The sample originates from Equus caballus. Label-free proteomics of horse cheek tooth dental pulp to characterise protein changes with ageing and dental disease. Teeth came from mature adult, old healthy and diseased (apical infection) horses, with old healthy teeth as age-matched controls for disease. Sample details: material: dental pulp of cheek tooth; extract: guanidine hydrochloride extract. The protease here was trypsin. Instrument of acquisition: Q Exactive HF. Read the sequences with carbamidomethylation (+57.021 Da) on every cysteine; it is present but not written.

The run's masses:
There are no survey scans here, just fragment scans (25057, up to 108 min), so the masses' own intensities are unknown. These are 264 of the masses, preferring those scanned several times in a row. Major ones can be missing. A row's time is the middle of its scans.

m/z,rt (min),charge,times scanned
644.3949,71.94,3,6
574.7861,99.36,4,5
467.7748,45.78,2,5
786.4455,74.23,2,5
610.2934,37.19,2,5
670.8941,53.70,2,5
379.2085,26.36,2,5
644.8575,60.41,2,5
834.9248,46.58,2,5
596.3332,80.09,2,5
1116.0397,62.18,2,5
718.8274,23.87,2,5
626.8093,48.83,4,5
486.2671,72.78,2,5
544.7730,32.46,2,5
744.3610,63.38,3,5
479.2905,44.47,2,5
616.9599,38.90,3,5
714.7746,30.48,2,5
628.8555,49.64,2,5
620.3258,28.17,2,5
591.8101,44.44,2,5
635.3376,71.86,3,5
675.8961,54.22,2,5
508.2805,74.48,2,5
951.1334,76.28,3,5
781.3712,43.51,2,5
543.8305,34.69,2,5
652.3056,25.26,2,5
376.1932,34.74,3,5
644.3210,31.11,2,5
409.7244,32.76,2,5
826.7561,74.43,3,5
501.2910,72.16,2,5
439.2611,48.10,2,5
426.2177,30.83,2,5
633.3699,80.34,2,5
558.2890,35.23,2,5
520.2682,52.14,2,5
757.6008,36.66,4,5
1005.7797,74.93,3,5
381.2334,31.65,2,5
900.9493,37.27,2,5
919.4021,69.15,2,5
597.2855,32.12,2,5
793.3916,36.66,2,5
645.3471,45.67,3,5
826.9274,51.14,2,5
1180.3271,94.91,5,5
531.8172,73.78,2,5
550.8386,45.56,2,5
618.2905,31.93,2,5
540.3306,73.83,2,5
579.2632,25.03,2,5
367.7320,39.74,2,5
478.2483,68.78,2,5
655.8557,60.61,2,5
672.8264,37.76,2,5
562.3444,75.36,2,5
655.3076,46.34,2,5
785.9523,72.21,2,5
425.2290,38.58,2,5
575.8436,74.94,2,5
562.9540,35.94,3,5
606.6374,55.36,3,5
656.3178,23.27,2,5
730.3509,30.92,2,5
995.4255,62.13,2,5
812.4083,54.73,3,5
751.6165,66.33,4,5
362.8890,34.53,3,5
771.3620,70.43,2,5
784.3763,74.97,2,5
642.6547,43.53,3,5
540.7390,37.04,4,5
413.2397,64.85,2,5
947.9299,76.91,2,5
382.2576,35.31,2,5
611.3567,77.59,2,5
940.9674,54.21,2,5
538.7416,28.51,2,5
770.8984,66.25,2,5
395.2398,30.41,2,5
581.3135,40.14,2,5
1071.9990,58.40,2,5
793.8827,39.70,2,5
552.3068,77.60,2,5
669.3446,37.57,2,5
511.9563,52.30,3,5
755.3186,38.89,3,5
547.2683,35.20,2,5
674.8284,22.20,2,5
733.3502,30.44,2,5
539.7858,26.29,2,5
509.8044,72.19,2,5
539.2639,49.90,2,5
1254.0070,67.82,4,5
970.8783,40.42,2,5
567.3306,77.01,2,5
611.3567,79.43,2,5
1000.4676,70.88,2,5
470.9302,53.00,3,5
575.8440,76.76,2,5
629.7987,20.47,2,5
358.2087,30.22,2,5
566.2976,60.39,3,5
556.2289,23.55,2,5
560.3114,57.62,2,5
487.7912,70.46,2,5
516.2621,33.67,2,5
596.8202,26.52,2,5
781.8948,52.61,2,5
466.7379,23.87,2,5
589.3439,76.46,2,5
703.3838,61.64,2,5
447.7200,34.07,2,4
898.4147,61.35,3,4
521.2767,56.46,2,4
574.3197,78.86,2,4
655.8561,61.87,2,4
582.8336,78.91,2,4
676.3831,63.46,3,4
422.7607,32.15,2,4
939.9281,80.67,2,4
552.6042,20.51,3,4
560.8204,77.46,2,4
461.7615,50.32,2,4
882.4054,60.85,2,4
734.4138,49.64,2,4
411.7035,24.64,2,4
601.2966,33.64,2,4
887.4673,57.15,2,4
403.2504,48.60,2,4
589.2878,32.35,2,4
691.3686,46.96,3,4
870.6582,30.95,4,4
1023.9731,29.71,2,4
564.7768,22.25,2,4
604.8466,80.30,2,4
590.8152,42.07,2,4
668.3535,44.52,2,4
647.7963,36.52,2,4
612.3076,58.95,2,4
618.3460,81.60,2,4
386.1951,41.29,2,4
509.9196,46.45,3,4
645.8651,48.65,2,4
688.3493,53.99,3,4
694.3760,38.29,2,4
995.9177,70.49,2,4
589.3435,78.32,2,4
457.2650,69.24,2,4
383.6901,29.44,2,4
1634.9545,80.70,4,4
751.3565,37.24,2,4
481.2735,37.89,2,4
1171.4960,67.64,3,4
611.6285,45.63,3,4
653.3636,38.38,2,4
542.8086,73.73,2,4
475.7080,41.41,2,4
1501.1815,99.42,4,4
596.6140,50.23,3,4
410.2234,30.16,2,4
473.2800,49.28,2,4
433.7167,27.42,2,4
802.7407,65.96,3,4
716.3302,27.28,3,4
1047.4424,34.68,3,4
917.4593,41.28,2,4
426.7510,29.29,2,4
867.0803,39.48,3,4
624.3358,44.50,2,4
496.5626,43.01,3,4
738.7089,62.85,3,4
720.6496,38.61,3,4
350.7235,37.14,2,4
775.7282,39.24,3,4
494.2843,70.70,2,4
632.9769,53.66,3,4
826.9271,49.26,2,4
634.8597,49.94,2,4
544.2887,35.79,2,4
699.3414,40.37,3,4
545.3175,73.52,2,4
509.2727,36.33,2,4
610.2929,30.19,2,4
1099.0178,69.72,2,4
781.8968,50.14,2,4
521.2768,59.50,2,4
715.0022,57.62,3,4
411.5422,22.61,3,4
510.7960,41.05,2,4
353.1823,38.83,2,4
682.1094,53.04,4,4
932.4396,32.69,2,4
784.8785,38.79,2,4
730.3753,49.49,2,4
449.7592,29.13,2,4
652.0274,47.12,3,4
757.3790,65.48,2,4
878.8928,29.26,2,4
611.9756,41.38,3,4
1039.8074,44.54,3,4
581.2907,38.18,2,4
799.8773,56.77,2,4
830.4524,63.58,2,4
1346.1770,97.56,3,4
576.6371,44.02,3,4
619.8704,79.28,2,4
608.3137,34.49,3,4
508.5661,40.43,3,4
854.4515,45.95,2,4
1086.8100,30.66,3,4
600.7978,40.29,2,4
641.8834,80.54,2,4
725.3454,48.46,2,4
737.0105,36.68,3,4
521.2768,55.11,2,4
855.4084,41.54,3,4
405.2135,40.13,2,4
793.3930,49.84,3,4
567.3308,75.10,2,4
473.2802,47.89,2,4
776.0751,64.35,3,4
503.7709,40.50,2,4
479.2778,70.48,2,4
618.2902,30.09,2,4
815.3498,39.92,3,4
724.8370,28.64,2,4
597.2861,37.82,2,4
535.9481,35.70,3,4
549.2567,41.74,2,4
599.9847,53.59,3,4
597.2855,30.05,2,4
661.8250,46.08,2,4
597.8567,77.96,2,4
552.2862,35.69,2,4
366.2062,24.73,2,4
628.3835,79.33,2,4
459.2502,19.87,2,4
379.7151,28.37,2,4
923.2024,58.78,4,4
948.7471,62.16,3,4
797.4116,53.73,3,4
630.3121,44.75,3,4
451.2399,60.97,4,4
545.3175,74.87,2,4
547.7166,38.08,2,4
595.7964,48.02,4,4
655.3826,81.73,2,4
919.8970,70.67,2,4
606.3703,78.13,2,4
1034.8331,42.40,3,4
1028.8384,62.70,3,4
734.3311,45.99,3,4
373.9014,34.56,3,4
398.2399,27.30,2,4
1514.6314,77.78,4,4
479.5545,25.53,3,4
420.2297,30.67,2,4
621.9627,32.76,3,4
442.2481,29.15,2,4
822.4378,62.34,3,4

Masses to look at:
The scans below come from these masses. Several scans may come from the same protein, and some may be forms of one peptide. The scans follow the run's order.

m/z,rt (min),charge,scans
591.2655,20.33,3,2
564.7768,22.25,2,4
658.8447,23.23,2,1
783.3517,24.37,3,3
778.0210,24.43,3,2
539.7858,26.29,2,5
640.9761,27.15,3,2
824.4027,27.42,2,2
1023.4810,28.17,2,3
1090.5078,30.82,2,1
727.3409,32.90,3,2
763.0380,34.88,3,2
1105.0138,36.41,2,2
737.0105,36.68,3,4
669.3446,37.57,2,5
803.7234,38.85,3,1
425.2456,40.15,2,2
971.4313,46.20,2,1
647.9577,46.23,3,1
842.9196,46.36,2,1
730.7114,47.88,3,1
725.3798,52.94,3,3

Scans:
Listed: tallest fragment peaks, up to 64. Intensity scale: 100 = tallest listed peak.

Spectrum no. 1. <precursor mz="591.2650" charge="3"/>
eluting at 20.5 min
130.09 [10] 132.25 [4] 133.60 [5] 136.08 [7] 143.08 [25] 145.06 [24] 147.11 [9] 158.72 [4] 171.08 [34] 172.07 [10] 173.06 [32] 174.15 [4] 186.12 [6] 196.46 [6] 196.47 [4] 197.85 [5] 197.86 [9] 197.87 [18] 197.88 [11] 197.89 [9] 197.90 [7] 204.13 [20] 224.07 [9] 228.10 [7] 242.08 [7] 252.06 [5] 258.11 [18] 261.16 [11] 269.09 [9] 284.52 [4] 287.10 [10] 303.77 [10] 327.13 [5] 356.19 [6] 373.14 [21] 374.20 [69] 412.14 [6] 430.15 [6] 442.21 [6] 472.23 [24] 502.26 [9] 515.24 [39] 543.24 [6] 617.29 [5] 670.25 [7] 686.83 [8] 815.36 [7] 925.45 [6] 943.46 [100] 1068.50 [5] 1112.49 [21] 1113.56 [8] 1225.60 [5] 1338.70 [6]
Plausible peptides:
  DGNP[Oxidation]GSDGLP[Oxidation]GRDGAP[Oxidation]GGK | 75%
Peak annotations:
m/z 943.46: y10
m/z 374.20: y4
m/z 171.08: internal P[Oxidation]G
m/z 173.06: b2
m/z 143.08: internal P[Oxidation]G-28
m/z 145.06: a2
m/z 472.23: y10^2+
m/z 373.14: internal P[Oxidation]GSD
m/z 204.13: y2
m/z 258.11: internal P[Oxidation]GS
m/z 261.16: y3
m/z 130.09: y1-17
m/z 287.10: b3
m/z 172.07: internal GN
m/z 502.26: y6
m/z 147.11: y1
m/z 269.09: b3-18
m/z 686.83: y15^2+
m/z 1113.56: y12
m/z 228.10: internal NP[Oxidation]
m/z 186.12: y2-18
m/z 543.24: internal P[Oxidation]GSDGL
m/z 430.15: internal P[Oxidation]GSDG
m/z 925.45: y10-18
m/z 356.19: y4-18
m/z 442.21: internal P[Oxidation]GRD
m/z 617.29: y7

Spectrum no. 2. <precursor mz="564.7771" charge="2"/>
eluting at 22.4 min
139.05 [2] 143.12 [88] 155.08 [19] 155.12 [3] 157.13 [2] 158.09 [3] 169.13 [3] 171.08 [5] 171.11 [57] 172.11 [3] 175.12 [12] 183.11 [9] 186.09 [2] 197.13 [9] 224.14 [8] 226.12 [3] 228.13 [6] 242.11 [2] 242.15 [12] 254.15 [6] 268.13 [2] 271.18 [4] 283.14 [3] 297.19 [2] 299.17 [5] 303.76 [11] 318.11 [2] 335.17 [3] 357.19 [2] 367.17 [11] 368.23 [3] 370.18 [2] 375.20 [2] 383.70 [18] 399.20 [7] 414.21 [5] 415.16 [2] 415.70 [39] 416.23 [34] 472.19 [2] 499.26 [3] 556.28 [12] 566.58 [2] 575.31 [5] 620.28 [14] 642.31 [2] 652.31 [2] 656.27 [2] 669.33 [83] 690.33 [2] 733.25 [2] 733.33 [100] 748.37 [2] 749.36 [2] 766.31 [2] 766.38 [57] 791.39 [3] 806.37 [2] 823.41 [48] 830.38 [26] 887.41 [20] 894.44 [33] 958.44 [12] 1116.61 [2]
Plausible peptides:
  GLAGPP[Oxidation]GM[Oxidation]P[Oxidation]GAR | 75%
Peak annotations:
m/z 733.33: y7
m/z 143.12: a2
m/z 669.33: y7-64
m/z 171.11: b2
m/z 766.38: y8-64
m/z 823.41: y9-64
m/z 415.70: y8^2+
m/z 416.23: y4
m/z 894.44: y10-64
m/z 830.38: y8
m/z 887.41: y9
m/z 155.08: internal GP
m/z 383.70: y8-64^2+
m/z 620.28: y6
m/z 242.15: b3
m/z 556.28: y6-64
m/z 958.44: y10
m/z 175.12: y1
m/z 367.17: y7^2+
m/z 224.14: b3-18
m/z 399.20: y4-17
m/z 171.08: internal P[Oxidation]G
m/z 299.17: b4
m/z 271.18: a4
m/z 499.26: y5-64
m/z 335.17: y7-64^2+
m/z 158.09: y1-17
m/z 226.12: internal AGP
m/z 318.11: internal P[Oxidation]GM[Oxidation]
m/z 268.13: internal GPP[Oxidation]
m/z 242.11: internal P[Oxidation]GA
m/z 415.16: internal PP[Oxidation]GM[Oxidation]

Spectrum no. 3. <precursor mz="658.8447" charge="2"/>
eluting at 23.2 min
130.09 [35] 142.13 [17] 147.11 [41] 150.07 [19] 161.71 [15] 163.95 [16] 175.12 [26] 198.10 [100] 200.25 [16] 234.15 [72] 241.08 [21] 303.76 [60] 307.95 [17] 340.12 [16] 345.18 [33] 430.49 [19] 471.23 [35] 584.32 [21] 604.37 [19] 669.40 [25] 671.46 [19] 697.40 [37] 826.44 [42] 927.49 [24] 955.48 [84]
Plausible peptides:
  RDQALLEEQSK | 99%
Peak annotations:
m/z 955.48: b8
m/z 234.15: y2
m/z 826.44: b7
m/z 147.11: y1
m/z 697.40: b6
m/z 471.23: b4
m/z 130.09: y1-17
m/z 345.18: y3-17
m/z 669.40: a6
m/z 927.49: a8
m/z 584.32: b5

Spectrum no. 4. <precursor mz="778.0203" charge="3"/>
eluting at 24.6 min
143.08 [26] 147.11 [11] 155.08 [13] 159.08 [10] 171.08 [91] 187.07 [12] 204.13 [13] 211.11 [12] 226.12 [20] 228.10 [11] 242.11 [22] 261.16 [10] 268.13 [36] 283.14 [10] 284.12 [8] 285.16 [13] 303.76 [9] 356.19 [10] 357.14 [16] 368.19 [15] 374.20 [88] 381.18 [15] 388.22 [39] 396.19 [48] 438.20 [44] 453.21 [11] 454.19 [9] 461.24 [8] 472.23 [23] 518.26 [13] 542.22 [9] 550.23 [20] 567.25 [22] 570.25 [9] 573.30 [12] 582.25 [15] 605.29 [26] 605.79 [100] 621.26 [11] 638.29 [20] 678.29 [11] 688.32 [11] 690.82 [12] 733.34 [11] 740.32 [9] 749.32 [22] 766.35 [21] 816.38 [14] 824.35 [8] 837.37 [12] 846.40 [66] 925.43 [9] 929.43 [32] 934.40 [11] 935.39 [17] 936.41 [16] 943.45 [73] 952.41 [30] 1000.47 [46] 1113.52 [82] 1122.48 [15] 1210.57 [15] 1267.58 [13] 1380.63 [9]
Plausible peptides:
  GEP[Oxidation]GPQGNAGAP[Oxidation]GPP[Oxidation]GPP[Oxidation]GASGSP[Oxidation]GGK | 75%
Peak annotations:
m/z 605.79: y14^2+
m/z 171.08: internal P[Oxidation]G
m/z 374.20: y4
m/z 1113.52: y13
m/z 943.45: y11
m/z 846.40: y10
m/z 396.19: internal P[Oxidation]GPQ
m/z 1000.47: y12
m/z 438.20: internal P[Oxidation]GPP[Oxidation]G
m/z 268.13: internal P[Oxidation]GP
m/z 952.41: b11
m/z 605.29: y7
m/z 143.08: internal P[Oxidation]G-28
m/z 472.23: y11^2+
m/z 567.25: internal P[Oxidation]GPQGN
m/z 242.11: internal GAP[Oxidation]
m/z 226.12: internal PQ
m/z 935.39: b11-17
m/z 357.14: b4
m/z 1122.48: b13
m/z 1210.57: y14
m/z 381.18: internal P[Oxidation]GPP[Oxidation]
m/z 582.25: b6
m/z 518.26: y6
m/z 204.13: y2
m/z 155.08: internal GP
m/z 690.82: y16^2+
m/z 211.11: internal PP[Oxidation]
m/z 187.07: b2
m/z 733.34: y9
m/z 621.26: b7-18
m/z 228.10: internal P[Oxidation]GG
m/z 453.21: internal P[Oxidation]GPQG
m/z 147.11: y1
m/z 934.40: b11-18
m/z 356.19: y4-18
m/z 283.14: internal GPQ
m/z 261.16: y3
m/z 159.08: a2
m/z 1380.63: y16
m/z 454.19: b5
m/z 925.43: y11-18
m/z 824.35: b9
m/z 461.24: y5

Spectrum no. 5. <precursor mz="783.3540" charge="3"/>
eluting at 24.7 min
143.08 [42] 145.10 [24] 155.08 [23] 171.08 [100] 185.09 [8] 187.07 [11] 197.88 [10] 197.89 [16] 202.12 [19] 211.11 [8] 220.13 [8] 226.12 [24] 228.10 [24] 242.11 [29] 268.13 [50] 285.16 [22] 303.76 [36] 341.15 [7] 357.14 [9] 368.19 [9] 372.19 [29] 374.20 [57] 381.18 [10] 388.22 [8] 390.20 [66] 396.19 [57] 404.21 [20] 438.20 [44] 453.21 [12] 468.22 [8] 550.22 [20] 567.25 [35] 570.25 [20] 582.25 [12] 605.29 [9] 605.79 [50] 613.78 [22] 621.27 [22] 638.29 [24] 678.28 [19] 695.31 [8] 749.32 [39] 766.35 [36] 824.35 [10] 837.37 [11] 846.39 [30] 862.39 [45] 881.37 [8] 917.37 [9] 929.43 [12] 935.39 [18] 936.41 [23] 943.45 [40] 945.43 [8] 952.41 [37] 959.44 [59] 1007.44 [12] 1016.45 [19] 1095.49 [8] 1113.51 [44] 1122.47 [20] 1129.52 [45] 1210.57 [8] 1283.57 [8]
Plausible peptides:
  GEP[Oxidation]GPQGNAGAP[Oxidation]GPP[Oxidation]GP[Oxidation]P[Oxidation]GASGSP[Oxidation]GGK | 50%
  GEP[Oxidation]GPQGNAGAP[Oxidation]GP[Oxidation]P[Oxidation]GPP[Oxidation]GASGSP[Oxidation]GGK | 15%
  GEP[Oxidation]GPQGNAGAP[Oxidation]GP[Oxidation]PGP[Oxidation]P[Oxidation]GASGSP[Oxidation]GGK | 5%
Localization is not certain.
Peak annotations (top candidate):
m/z 959.44: y11
m/z 374.20: y4
m/z 396.19: internal P[Oxidation]GPQ
m/z 268.13: internal P[Oxidation]GP
m/z 1129.52: y13
m/z 438.20: internal P[Oxidation]GPP[Oxidation]G
m/z 952.41: b11
m/z 567.25: internal P[Oxidation]GPQGN
m/z 846.39: y10
m/z 242.11: internal GAP[Oxidation]
m/z 228.10: internal P[Oxidation]GG
m/z 613.78: y14^2+
m/z 621.27: b7-18
m/z 1122.47: b13
m/z 1016.45: y12
m/z 935.39: b11-17
m/z 453.21: internal P[Oxidation]GPQG
m/z 582.25: b6
m/z 187.07: b2
m/z 381.18: internal P[Oxidation]GPP[Oxidation]
m/z 824.35: b9
m/z 357.14: b4
m/z 605.29: y7
m/z 1283.57: y15
m/z 881.37: b10
m/z 468.22: internal PQGNA
m/z 341.15: internal GP[Oxidation]P[Oxidation]G

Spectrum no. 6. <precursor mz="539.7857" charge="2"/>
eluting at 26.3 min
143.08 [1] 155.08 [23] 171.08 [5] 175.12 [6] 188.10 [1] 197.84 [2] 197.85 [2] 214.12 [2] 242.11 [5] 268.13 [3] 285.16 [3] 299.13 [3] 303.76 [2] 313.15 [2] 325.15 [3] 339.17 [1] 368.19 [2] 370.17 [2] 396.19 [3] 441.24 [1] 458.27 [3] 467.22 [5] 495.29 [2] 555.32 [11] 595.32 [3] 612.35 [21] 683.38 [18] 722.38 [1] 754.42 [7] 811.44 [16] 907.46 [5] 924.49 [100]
Plausible peptides:
  GPP[Oxidation]GAAGPP[Oxidation]GLR | 75%
Peak annotations:
m/z 924.49: y10
m/z 155.08: b2
m/z 612.35: y6
m/z 683.38: y7
m/z 811.44: y9
m/z 555.32: y5
m/z 754.42: y8
m/z 175.12: y1
m/z 171.08: internal P[Oxidation]G
m/z 467.22: b6
m/z 242.11: internal P[Oxidation]GA
m/z 907.46: y10-17
m/z 268.13: b3
m/z 396.19: b5
m/z 458.27: y4
m/z 595.32: y6-17
m/z 325.15: b4
m/z 370.17: internal P[Oxidation]GAAG
m/z 368.19: a5
m/z 313.15: internal P[Oxidation]GAA
m/z 143.08: internal AA
m/z 339.17: internal PP[Oxidation]GA
m/z 441.24: y4-17

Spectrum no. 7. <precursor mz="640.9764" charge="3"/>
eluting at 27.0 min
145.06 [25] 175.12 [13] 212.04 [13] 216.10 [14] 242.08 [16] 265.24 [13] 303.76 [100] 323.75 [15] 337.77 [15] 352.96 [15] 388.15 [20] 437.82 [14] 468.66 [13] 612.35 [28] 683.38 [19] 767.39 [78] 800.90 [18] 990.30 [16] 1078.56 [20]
Plausible peptides:
  GDSGAP[Oxidation]GERGPP[Oxidation]GAAGPP[Oxidation]GLR | 35%
Peak annotations:
m/z 767.39: y16^2+
m/z 612.35: y6
m/z 145.06: a2
m/z 1078.56: y12
m/z 388.15: b5
m/z 683.38: y7
m/z 242.08: b3-18
m/z 216.10: internal SGA
m/z 175.12: y1

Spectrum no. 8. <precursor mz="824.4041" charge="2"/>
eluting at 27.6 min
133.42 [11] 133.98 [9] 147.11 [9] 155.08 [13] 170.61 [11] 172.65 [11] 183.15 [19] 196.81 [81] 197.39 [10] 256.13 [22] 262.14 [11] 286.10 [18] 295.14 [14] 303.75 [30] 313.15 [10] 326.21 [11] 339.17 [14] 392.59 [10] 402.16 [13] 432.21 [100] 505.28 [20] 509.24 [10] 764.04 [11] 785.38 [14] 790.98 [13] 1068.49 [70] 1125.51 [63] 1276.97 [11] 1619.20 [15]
Plausible peptides:
  GPTGPIGP[Oxidation]P[Oxidation]GPAGQP[Oxidation]GDK | 35%
Peak annotations:
m/z 432.21: y4
m/z 1068.49: y11
m/z 1125.51: y12
m/z 256.13: b3
m/z 505.28: b6-18
m/z 286.10: internal P[Oxidation]GD
m/z 295.14: b4-18
m/z 339.17: internal P[Oxidation]GPA
m/z 785.38: y8
m/z 155.08: b2
m/z 262.14: y2
m/z 313.15: b4

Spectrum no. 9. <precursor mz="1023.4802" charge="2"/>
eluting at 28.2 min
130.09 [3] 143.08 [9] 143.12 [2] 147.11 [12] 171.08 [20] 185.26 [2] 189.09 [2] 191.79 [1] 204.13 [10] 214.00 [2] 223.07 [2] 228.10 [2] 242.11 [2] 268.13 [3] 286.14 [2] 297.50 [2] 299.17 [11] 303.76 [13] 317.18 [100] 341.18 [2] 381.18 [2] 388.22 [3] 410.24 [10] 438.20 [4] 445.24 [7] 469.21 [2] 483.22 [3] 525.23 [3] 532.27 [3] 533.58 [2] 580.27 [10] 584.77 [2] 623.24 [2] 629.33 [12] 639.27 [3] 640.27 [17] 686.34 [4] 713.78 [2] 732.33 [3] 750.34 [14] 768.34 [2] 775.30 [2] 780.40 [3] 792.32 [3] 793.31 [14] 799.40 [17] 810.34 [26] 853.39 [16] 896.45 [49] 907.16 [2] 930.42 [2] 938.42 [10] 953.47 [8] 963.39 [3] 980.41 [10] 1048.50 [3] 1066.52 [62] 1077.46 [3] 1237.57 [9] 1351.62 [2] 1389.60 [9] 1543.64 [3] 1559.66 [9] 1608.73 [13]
Plausible peptides:
  GLP[Oxidation]GPP[Oxidation]GSNGNP[Oxidation]GPP[Oxidation]GPSGAP[Oxidation]GK | 70%
Peak annotations:
m/z 317.18: y3
m/z 1066.52: y12
m/z 896.45: y10
m/z 171.08: internal P[Oxidation]G
m/z 799.40: y9
m/z 853.39: y19^2+
m/z 1608.73: y18
m/z 629.33: y7
m/z 147.11: y1
m/z 299.17: y3-18
m/z 938.42: y21^2+
m/z 204.13: y2
m/z 143.08: internal P[Oxidation]G-28
m/z 1237.57: y14
m/z 953.47: y11
m/z 445.24: y5
m/z 686.34: y8
m/z 438.20: internal P[Oxidation]GPP[Oxidation]G
m/z 130.09: y1-17
m/z 525.23: internal P[Oxidation]GPP[Oxidation]GS
m/z 388.22: y4
m/z 483.22: internal P[Oxidation]GPSGA
m/z 268.13: internal P[Oxidation]GP
m/z 532.27: y6
m/z 1048.50: y12-18
m/z 143.12: a2
m/z 381.18: internal P[Oxidation]GPP[Oxidation]
m/z 1351.62: y15
m/z 469.21: internal PP[Oxidation]GSN
m/z 341.18: b4
m/z 228.10: internal NP[Oxidation]
m/z 242.11: internal GPS

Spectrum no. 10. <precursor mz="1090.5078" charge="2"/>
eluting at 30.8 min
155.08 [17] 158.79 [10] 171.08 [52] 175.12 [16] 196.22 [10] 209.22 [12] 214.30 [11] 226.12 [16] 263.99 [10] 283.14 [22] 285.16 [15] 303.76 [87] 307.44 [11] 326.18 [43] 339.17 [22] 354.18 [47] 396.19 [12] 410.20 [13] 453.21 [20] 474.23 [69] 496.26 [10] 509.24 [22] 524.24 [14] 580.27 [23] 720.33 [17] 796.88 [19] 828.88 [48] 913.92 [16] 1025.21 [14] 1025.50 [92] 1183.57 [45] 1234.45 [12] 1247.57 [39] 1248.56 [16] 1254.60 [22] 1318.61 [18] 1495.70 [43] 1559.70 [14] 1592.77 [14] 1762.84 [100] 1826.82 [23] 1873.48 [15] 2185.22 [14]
Plausible peptides:
  GPAGAP[Oxidation]GPP[Oxidation]GAAGTP[Oxidation]GLQGM[Oxidation]P[Oxidation]GER | 40%
Peak annotations:
m/z 1762.84: y19-64
m/z 1025.50: y10-64
m/z 474.23: y4
m/z 828.88: y17^2+
m/z 354.18: b5
m/z 1183.57: y12-64
m/z 326.18: a5
m/z 1247.57: y12
m/z 1826.82: y19
m/z 339.17: internal AP[Oxidation]GP
m/z 283.14: b4
m/z 509.24: internal P[Oxidation]GPP[Oxidation]GA
m/z 796.88: y17-64^2+
m/z 1318.61: y13
m/z 155.08: b2
m/z 913.92: y19^2+
m/z 175.12: y1
m/z 226.12: b3
m/z 524.24: b7
m/z 1559.70: y16
m/z 1592.77: y17-64
m/z 410.20: internal PAGAP[Oxidation]

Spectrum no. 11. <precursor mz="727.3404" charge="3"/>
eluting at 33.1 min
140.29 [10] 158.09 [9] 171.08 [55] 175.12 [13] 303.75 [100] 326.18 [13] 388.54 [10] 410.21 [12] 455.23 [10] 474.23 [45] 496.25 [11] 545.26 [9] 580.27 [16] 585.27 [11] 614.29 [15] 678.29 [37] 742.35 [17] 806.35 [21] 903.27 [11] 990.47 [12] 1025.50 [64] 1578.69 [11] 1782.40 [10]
Plausible peptides:
  GPAGAP[Oxidation]GPP[Oxidation]GAAGTP[Oxidation]GLQGM[Oxidation]P[Oxidation]GER | 15%
  GP[Oxidation]AGAP[Oxidation]GPPGAAGTP[Oxidation]GLQGM[Oxidation]P[Oxidation]GER | 10%
  GP[Oxidation]AGAPGPP[Oxidation]GAAGTP[Oxidation]GLQGM[Oxidation]P[Oxidation]GER | 10%
Localization is not certain.
Peak annotations (top candidate):
m/z 1025.50: y10-64
m/z 474.23: y4
m/z 678.29: y6
m/z 806.35: y7
m/z 742.35: y7-64
m/z 614.29: y6-64
m/z 175.12: y1
m/z 410.21: internal PAGAP[Oxidation]
m/z 990.47: b13
m/z 545.26: y10^2+
m/z 158.09: y1-17

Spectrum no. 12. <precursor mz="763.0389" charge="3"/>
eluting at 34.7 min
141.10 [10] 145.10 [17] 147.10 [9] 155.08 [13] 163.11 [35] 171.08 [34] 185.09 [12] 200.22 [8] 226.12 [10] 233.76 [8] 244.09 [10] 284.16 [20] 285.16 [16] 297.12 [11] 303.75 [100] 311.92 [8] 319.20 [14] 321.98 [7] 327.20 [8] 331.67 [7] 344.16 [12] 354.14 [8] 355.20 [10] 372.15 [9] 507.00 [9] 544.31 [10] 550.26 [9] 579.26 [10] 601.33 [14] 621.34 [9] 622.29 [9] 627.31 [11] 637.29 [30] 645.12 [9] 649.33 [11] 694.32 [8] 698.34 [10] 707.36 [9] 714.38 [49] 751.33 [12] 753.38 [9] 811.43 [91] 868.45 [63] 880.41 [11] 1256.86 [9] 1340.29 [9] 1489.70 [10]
Plausible peptides: no peptide assigned

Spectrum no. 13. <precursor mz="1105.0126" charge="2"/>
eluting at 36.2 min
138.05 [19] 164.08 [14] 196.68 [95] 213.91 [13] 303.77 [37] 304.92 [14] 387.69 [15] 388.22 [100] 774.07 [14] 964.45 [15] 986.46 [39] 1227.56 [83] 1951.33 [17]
Plausible peptides:
  GEVGPP[Oxidation]GPAGFP[Oxidation]GAP[Oxidation]GQNGEP[Oxidation]GAK | 35%
Peak annotations:
m/z 388.22: y4
m/z 1227.56: y13
m/z 986.46: y10
m/z 964.45: b11-18

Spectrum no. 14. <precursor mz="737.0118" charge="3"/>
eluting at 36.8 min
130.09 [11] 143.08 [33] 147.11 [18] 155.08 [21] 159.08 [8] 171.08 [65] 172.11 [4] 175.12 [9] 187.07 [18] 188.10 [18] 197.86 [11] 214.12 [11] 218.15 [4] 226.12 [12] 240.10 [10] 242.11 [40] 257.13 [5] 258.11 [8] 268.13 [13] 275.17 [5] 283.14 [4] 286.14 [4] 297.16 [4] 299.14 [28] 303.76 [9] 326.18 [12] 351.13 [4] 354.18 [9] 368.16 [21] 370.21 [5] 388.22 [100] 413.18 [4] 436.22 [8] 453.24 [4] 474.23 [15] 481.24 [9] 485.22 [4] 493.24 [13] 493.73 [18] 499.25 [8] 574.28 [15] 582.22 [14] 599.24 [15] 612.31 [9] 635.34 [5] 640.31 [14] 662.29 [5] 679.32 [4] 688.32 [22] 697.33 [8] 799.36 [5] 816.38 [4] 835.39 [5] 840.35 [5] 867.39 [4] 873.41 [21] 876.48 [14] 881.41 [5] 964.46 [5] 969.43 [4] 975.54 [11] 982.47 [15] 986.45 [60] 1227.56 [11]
Plausible peptides:
  GEVGPP[Oxidation]GPAGFP[Oxidation]GAP[Oxidation]GQNGEP[Oxidation]GAK | 65%
Peak annotations:
m/z 388.22: y4
m/z 171.08: internal P[Oxidation]G
m/z 986.45: y10
m/z 242.11: internal P[Oxidation]GA
m/z 143.08: internal P[Oxidation]G-28
m/z 299.14: internal P[Oxidation]GQ
m/z 688.32: y7
m/z 155.08: internal GP
m/z 873.41: y9
m/z 493.73: y10^2+
m/z 187.07: b2
m/z 147.11: y1
m/z 982.47: b11
m/z 574.28: y6
m/z 599.24: internal P[Oxidation]GQNGE
m/z 493.24: internal PP[Oxidation]GPAG
m/z 268.13: b3-18
m/z 226.12: internal GPA
m/z 1227.56: y13
m/z 130.09: y1-17
m/z 499.25: y5-18
m/z 436.22: internal PP[Oxidation]GPA
m/z 159.08: a2
m/z 835.39: b10
m/z 370.21: y4-18
m/z 964.46: b11-18
m/z 275.17: y3
m/z 799.36: y8-17
m/z 969.43: y10-17
m/z 218.15: y2
m/z 286.14: b3
m/z 283.14: internal GPAG
m/z 413.18: internal P[Oxidation]GQN
m/z 485.22: y10-17^2+
m/z 816.38: y8

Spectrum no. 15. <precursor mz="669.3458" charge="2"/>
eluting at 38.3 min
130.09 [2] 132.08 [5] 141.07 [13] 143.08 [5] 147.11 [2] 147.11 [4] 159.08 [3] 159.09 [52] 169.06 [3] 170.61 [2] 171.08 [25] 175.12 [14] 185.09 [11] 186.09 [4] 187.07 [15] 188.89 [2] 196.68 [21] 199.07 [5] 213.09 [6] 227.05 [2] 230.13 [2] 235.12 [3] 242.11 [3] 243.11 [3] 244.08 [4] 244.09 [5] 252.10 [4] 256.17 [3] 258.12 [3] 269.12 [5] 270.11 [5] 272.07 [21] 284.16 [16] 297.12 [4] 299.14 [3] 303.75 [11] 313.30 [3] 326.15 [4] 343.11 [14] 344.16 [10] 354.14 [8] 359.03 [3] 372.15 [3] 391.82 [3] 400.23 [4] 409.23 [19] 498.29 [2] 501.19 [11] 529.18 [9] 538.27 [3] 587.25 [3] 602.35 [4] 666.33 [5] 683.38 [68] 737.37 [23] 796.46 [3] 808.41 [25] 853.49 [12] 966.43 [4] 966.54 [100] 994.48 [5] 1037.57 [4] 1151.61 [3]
Plausible peptides:
  GEGGAP[Oxidation]GLP[Oxidation]GIAGPR | 75%
Peak annotations:
m/z 966.54: y10
m/z 683.38: y7
m/z 284.16: internal P[Oxidation]GL
m/z 187.07: b2
m/z 175.12: y1
m/z 853.49: y9
m/z 344.16: a5
m/z 354.14: b5-18
m/z 244.09: b3
m/z 400.23: y4
m/z 1037.57: y11
m/z 186.09: internal GGA
m/z 159.08: a2
m/z 1151.61: y13
m/z 372.15: b5
m/z 299.14: internal GGAP[Oxidation]
m/z 796.46: y8
m/z 169.06: b2-18
m/z 242.11: internal GAP[Oxidation]

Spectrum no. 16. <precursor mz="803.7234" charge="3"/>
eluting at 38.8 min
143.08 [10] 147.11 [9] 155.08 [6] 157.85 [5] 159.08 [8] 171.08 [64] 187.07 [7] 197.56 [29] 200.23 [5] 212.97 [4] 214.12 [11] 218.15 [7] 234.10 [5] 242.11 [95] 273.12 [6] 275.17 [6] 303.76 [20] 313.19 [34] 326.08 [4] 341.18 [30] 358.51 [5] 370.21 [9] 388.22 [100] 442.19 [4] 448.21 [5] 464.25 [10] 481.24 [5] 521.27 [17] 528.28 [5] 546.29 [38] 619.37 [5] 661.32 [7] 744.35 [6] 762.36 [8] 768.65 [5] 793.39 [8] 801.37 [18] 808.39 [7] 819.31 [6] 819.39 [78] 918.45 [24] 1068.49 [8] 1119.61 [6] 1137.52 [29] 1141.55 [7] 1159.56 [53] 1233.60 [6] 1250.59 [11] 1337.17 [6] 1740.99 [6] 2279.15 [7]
Plausible peptides:
  GETGPP[Oxidation]GPVGSQGLP[Oxidation]GAVGTDGTP[Oxidation]GAK | 65%
Peak annotations:
m/z 388.22: y4
m/z 242.11: internal P[Oxidation]GA
m/z 819.39: y9
m/z 171.08: internal P[Oxidation]G
m/z 1159.56: y13
m/z 546.29: y6
m/z 341.18: internal PVGS
m/z 1137.52: b13
m/z 918.45: y10
m/z 801.37: y9-18
m/z 521.27: internal PP[Oxidation]GPVG
m/z 1250.59: b14
m/z 143.08: internal P[Oxidation]G-28
m/z 464.25: internal PP[Oxidation]GPV
m/z 370.21: y4-18
m/z 147.11: y1
m/z 762.36: y8
m/z 159.08: a2
m/z 1141.55: y13-18
m/z 661.32: y7
m/z 218.15: y2
m/z 808.39: b9
m/z 187.07: b2
m/z 744.35: y8-18
m/z 155.08: internal GP
m/z 273.12: internal GSQ
m/z 275.17: y3
m/z 528.28: y6-18
m/z 442.19: b5

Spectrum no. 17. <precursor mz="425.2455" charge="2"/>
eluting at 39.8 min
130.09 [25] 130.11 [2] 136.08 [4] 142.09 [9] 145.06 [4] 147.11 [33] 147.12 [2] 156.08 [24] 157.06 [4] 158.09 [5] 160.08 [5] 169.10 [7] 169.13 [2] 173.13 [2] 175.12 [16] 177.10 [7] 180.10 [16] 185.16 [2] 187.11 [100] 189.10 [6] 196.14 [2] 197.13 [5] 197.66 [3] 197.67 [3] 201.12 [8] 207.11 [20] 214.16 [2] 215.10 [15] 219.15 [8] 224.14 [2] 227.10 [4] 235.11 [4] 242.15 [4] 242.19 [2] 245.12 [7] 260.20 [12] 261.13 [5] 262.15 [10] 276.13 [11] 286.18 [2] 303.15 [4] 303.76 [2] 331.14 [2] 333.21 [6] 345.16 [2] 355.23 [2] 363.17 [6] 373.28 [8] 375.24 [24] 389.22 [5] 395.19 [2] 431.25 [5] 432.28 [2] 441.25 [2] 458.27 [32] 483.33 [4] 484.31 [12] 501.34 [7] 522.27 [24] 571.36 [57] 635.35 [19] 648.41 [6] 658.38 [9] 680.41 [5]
Plausible peptides:
  GGSFQLLK | 99%
Peak annotations:
m/z 147.11: y1
m/z 130.09: y1-17
m/z 260.20: y2
m/z 484.31: y4-17
m/z 373.28: y3
m/z 501.34: y4
m/z 648.41: y5
m/z 483.33: y4-18
m/z 242.19: y2-18
m/z 331.14: b4-18

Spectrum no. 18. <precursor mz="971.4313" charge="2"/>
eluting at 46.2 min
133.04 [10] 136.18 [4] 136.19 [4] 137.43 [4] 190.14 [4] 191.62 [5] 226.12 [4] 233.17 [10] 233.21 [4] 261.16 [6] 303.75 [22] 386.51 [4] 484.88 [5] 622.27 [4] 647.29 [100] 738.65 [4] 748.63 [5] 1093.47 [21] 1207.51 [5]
Plausible peptides:
  FLCTGGVNPYADPNTCR | 90%
Peak annotations:
m/z 647.29: y5
m/z 1093.47: y9
m/z 233.17: a2
m/z 133.04: Imm-C(cam)
m/z 261.16: b2
m/z 1207.51: y10

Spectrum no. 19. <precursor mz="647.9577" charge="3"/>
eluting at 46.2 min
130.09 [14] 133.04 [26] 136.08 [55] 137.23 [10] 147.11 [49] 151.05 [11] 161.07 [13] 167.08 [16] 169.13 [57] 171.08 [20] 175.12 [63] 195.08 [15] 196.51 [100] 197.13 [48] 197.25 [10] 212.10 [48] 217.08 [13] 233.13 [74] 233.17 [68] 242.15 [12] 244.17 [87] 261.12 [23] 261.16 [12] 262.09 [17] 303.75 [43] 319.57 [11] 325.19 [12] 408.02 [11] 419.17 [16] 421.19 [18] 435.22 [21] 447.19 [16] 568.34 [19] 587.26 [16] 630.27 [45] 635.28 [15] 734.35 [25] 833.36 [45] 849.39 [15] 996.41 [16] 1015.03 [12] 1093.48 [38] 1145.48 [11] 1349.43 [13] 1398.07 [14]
Plausible peptides:
  FLCTGGVNPYADPNTCR | 90%
Peak annotations:
m/z 233.17: a2
m/z 175.12: y1
m/z 136.08: Imm-Y
m/z 833.36: y7
m/z 630.27: y5-17
m/z 1093.48: y9
m/z 133.04: Imm-C(cam)
m/z 421.19: b3
m/z 996.41: y8
m/z 419.17: y3-17
m/z 447.19: internal PYAD
m/z 849.39: b8
m/z 261.16: b2

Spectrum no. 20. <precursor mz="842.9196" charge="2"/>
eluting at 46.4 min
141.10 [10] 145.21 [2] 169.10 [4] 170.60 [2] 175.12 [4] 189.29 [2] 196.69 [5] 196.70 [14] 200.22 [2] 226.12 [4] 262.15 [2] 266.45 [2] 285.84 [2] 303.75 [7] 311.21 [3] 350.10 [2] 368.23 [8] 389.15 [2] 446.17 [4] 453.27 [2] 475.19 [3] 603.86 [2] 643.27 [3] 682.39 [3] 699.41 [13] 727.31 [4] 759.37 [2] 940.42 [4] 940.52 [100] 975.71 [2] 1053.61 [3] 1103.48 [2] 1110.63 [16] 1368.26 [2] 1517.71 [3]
Plausible peptides: no confident match

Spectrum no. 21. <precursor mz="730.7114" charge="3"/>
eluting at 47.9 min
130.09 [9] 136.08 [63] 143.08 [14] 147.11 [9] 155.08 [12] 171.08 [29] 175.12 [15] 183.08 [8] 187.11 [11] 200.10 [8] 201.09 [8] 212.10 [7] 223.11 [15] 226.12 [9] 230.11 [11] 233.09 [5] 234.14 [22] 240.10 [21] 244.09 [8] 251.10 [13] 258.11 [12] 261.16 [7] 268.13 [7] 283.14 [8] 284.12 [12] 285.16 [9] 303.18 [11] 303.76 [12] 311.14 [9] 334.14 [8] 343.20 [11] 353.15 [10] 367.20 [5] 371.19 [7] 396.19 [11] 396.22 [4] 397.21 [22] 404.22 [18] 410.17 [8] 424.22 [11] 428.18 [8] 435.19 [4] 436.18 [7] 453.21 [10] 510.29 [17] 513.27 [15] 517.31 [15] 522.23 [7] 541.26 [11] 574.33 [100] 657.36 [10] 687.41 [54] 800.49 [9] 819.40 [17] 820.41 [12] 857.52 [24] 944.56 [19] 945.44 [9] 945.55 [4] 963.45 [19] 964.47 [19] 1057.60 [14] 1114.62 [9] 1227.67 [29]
Plausible peptides:
  GSP[Oxidation]GPQGPP[Oxidation]GVP[Oxidation]GP[Oxidation]SGLIGITGAR | 60%
  GSP[Oxidation]GP[Oxidation]QGPPGVP[Oxidation]GP[Oxidation]SGLIGITGAR | 5%
Localization is not certain.
Peak annotations (top candidate):
m/z 574.33: y6
m/z 687.41: y7
m/z 1227.67: y13
m/z 171.08: internal P[Oxidation]G
m/z 857.52: y9
m/z 240.10: b3-18
m/z 944.56: y10
m/z 963.45: b11
m/z 404.22: y4
m/z 517.31: y5
m/z 175.12: y1
m/z 143.08: internal P[Oxidation]G-28
m/z 1057.60: y11
m/z 258.11: b3
m/z 155.08: internal GP
m/z 284.12: internal P[Oxidation]GP[Oxidation]
m/z 343.20: internal ITGA
m/z 230.11: a3
m/z 396.19: internal P[Oxidation]GPQ
m/z 541.26: internal P[Oxidation]GP[Oxidation]SGL
m/z 303.18: y3
m/z 453.21: internal P[Oxidation]GPQG
m/z 945.44: b11-18
m/z 800.49: y8
m/z 1114.62: y12
m/z 226.12: internal PQ
m/z 183.08: internal SP[Oxidation]-18
m/z 201.09: internal SP[Oxidation]
m/z 428.18: internal P[Oxidation]GP[Oxidation]SG
m/z 283.14: internal GPQ
m/z 268.13: internal P[Oxidation]GP
m/z 522.23: b6-18
m/z 371.19: internal P[Oxidation]SGL
m/z 367.20: internal PP[Oxidation]GV

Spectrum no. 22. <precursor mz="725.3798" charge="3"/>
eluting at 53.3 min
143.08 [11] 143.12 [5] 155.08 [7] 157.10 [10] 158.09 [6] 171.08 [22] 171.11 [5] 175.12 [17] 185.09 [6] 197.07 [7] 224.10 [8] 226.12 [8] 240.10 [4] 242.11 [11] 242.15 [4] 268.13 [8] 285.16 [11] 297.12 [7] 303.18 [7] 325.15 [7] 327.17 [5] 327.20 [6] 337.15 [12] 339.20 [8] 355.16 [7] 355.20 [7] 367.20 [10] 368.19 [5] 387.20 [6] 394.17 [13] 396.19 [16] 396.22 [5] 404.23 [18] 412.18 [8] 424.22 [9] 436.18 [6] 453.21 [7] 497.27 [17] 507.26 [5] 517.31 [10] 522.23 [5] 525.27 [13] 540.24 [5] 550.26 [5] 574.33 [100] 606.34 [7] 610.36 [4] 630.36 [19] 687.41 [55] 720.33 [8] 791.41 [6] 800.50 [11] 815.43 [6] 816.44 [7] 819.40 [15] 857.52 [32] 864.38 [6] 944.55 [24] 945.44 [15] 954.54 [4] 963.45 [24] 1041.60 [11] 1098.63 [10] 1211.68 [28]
Plausible peptides:
  GSP[Oxidation]GPQGPP[Oxidation]GVP[Oxidation]GPSGLIGITGAR | 60%
Peak annotations:
m/z 574.33: y6
m/z 687.41: y7
m/z 857.52: y9
m/z 1211.68: y13
m/z 963.45: b11
m/z 944.55: y10
m/z 171.08: internal P[Oxidation]G
m/z 404.23: y4
m/z 175.12: y1
m/z 396.19: internal P[Oxidation]GPQ
m/z 945.44: b11-18
m/z 525.27: internal P[Oxidation]GPSGL
m/z 394.17: b5-18
m/z 1041.60: y11
m/z 800.50: y8
m/z 143.08: internal P[Oxidation]G-28
m/z 242.11: internal GPS
m/z 367.20: internal PP[Oxidation]GV
m/z 517.31: y5
m/z 1098.63: y12
m/z 157.10: internal GV
m/z 412.18: b5
m/z 268.13: internal P[Oxidation]GP
m/z 224.10: internal GPS-18
m/z 226.12: internal PQ
m/z 297.12: b4-18
m/z 355.16: internal SP[Oxidation]GP
m/z 303.18: y3
m/z 325.15: internal GPP[Oxidation]G
m/z 155.08: internal GP
m/z 453.21: internal P[Oxidation]GPQG
m/z 606.34: y13^2+
m/z 355.20: internal PSGL
m/z 864.38: b10
m/z 387.20: y4-17
m/z 158.09: y1-17
m/z 185.09: internal PS
m/z 522.23: b6-18
m/z 143.12: internal GL-28
m/z 550.26: internal P[Oxidation]GPQGP
m/z 171.11: internal GL
m/z 540.24: b6
m/z 327.17: internal GVP[Oxidation]G
m/z 240.10: b3-18

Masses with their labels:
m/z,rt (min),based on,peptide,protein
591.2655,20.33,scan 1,DGNP[Oxidation]GSDGLP[Oxidation]GRDGAP[Oxidation]GGK (uncertain),"COL3A1, if the peptide is right"
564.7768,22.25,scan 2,GLAGPP[Oxidation]GM[Oxidation]P[Oxidation]GAR (uncertain),"COL3A1, if the peptide is right"
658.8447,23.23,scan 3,RDQALLEEQSK,ACTN4
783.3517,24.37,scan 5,GEP[Oxidation]GPQGNAGAP[Oxidation]GPP[Oxidation]GP[Oxidation]P[Oxidation]GASGSP[Oxidation]GGK (uncertain),"COL3A1, if the peptide is right"
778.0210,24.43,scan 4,GEP[Oxidation]GPQGNAGAP[Oxidation]GPP[Oxidation]GPP[Oxidation]GASGSP[Oxidation]GGK (uncertain),"COL3A1, if the peptide is right"
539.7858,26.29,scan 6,GPP[Oxidation]GAAGPP[Oxidation]GLR (uncertain),"COL3A1, if the peptide is right"
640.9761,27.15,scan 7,GDSGAP[Oxidation]GERGPP[Oxidation]GAAGPP[Oxidation]GLR (only a guess),"COL3A1, if the peptide is right"
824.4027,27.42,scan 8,GPTGPIGP[Oxidation]P[Oxidation]GPAGQP[Oxidation]GDK (only a guess),"COL3A1, if the peptide is right"
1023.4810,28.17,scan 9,GLP[Oxidation]GPP[Oxidation]GSNGNP[Oxidation]GPP[Oxidation]GPSGAP[Oxidation]GK (uncertain),"COL3A1, if the peptide is right"
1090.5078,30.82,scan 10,GPAGAP[Oxidation]GPP[Oxidation]GAAGTP[Oxidation]GLQGM[Oxidation]P[Oxidation]GER (only a guess),"COL3A1, if the peptide is right"
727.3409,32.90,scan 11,GPAGAP[Oxidation]GPP[Oxidation]GAAGTP[Oxidation]GLQGM[Oxidation]P[Oxidation]GER (only a guess),"COL3A1, if the peptide is right"
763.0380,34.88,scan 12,not assigned,-
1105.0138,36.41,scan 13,GEVGPP[Oxidation]GPAGFP[Oxidation]GAP[Oxidation]GQNGEP[Oxidation]GAK (only a guess),"COL3A1, if the peptide is right"
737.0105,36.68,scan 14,GEVGPP[Oxidation]GPAGFP[Oxidation]GAP[Oxidation]GQNGEP[Oxidation]GAK (uncertain),"COL3A1, if the peptide is right"
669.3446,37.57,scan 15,GEGGAP[Oxidation]GLP[Oxidation]GIAGPR (uncertain),"COL3A1, if the peptide is right"
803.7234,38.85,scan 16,GETGPP[Oxidation]GPVGSQGLP[Oxidation]GAVGTDGTP[Oxidation]GAK (uncertain),"COL5A2, if the peptide is right"
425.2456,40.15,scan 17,GGSFQLLK,CFB
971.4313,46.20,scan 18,FLCTGGVNPYADPNTCR,CFB
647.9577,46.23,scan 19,FLCTGGVNPYADPNTCR,CFB
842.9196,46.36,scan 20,not assigned,-
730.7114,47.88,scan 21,GSP[Oxidation]GPQGPP[Oxidation]GVP[Oxidation]GP[Oxidation]SGLIGITGAR (uncertain),"COL3A1, if the peptide is right"
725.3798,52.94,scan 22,GSP[Oxidation]GPQGPP[Oxidation]GVP[Oxidation]GPSGLIGITGAR (uncertain),"COL3A1, if the peptide is right"

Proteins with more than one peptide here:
- Scans 17, 18 and 19: 2 peptides of Complement factor B (CFB, A0A3Q2IDD2). These scans cover residues 46-53 and 684-700 of its 768 residues.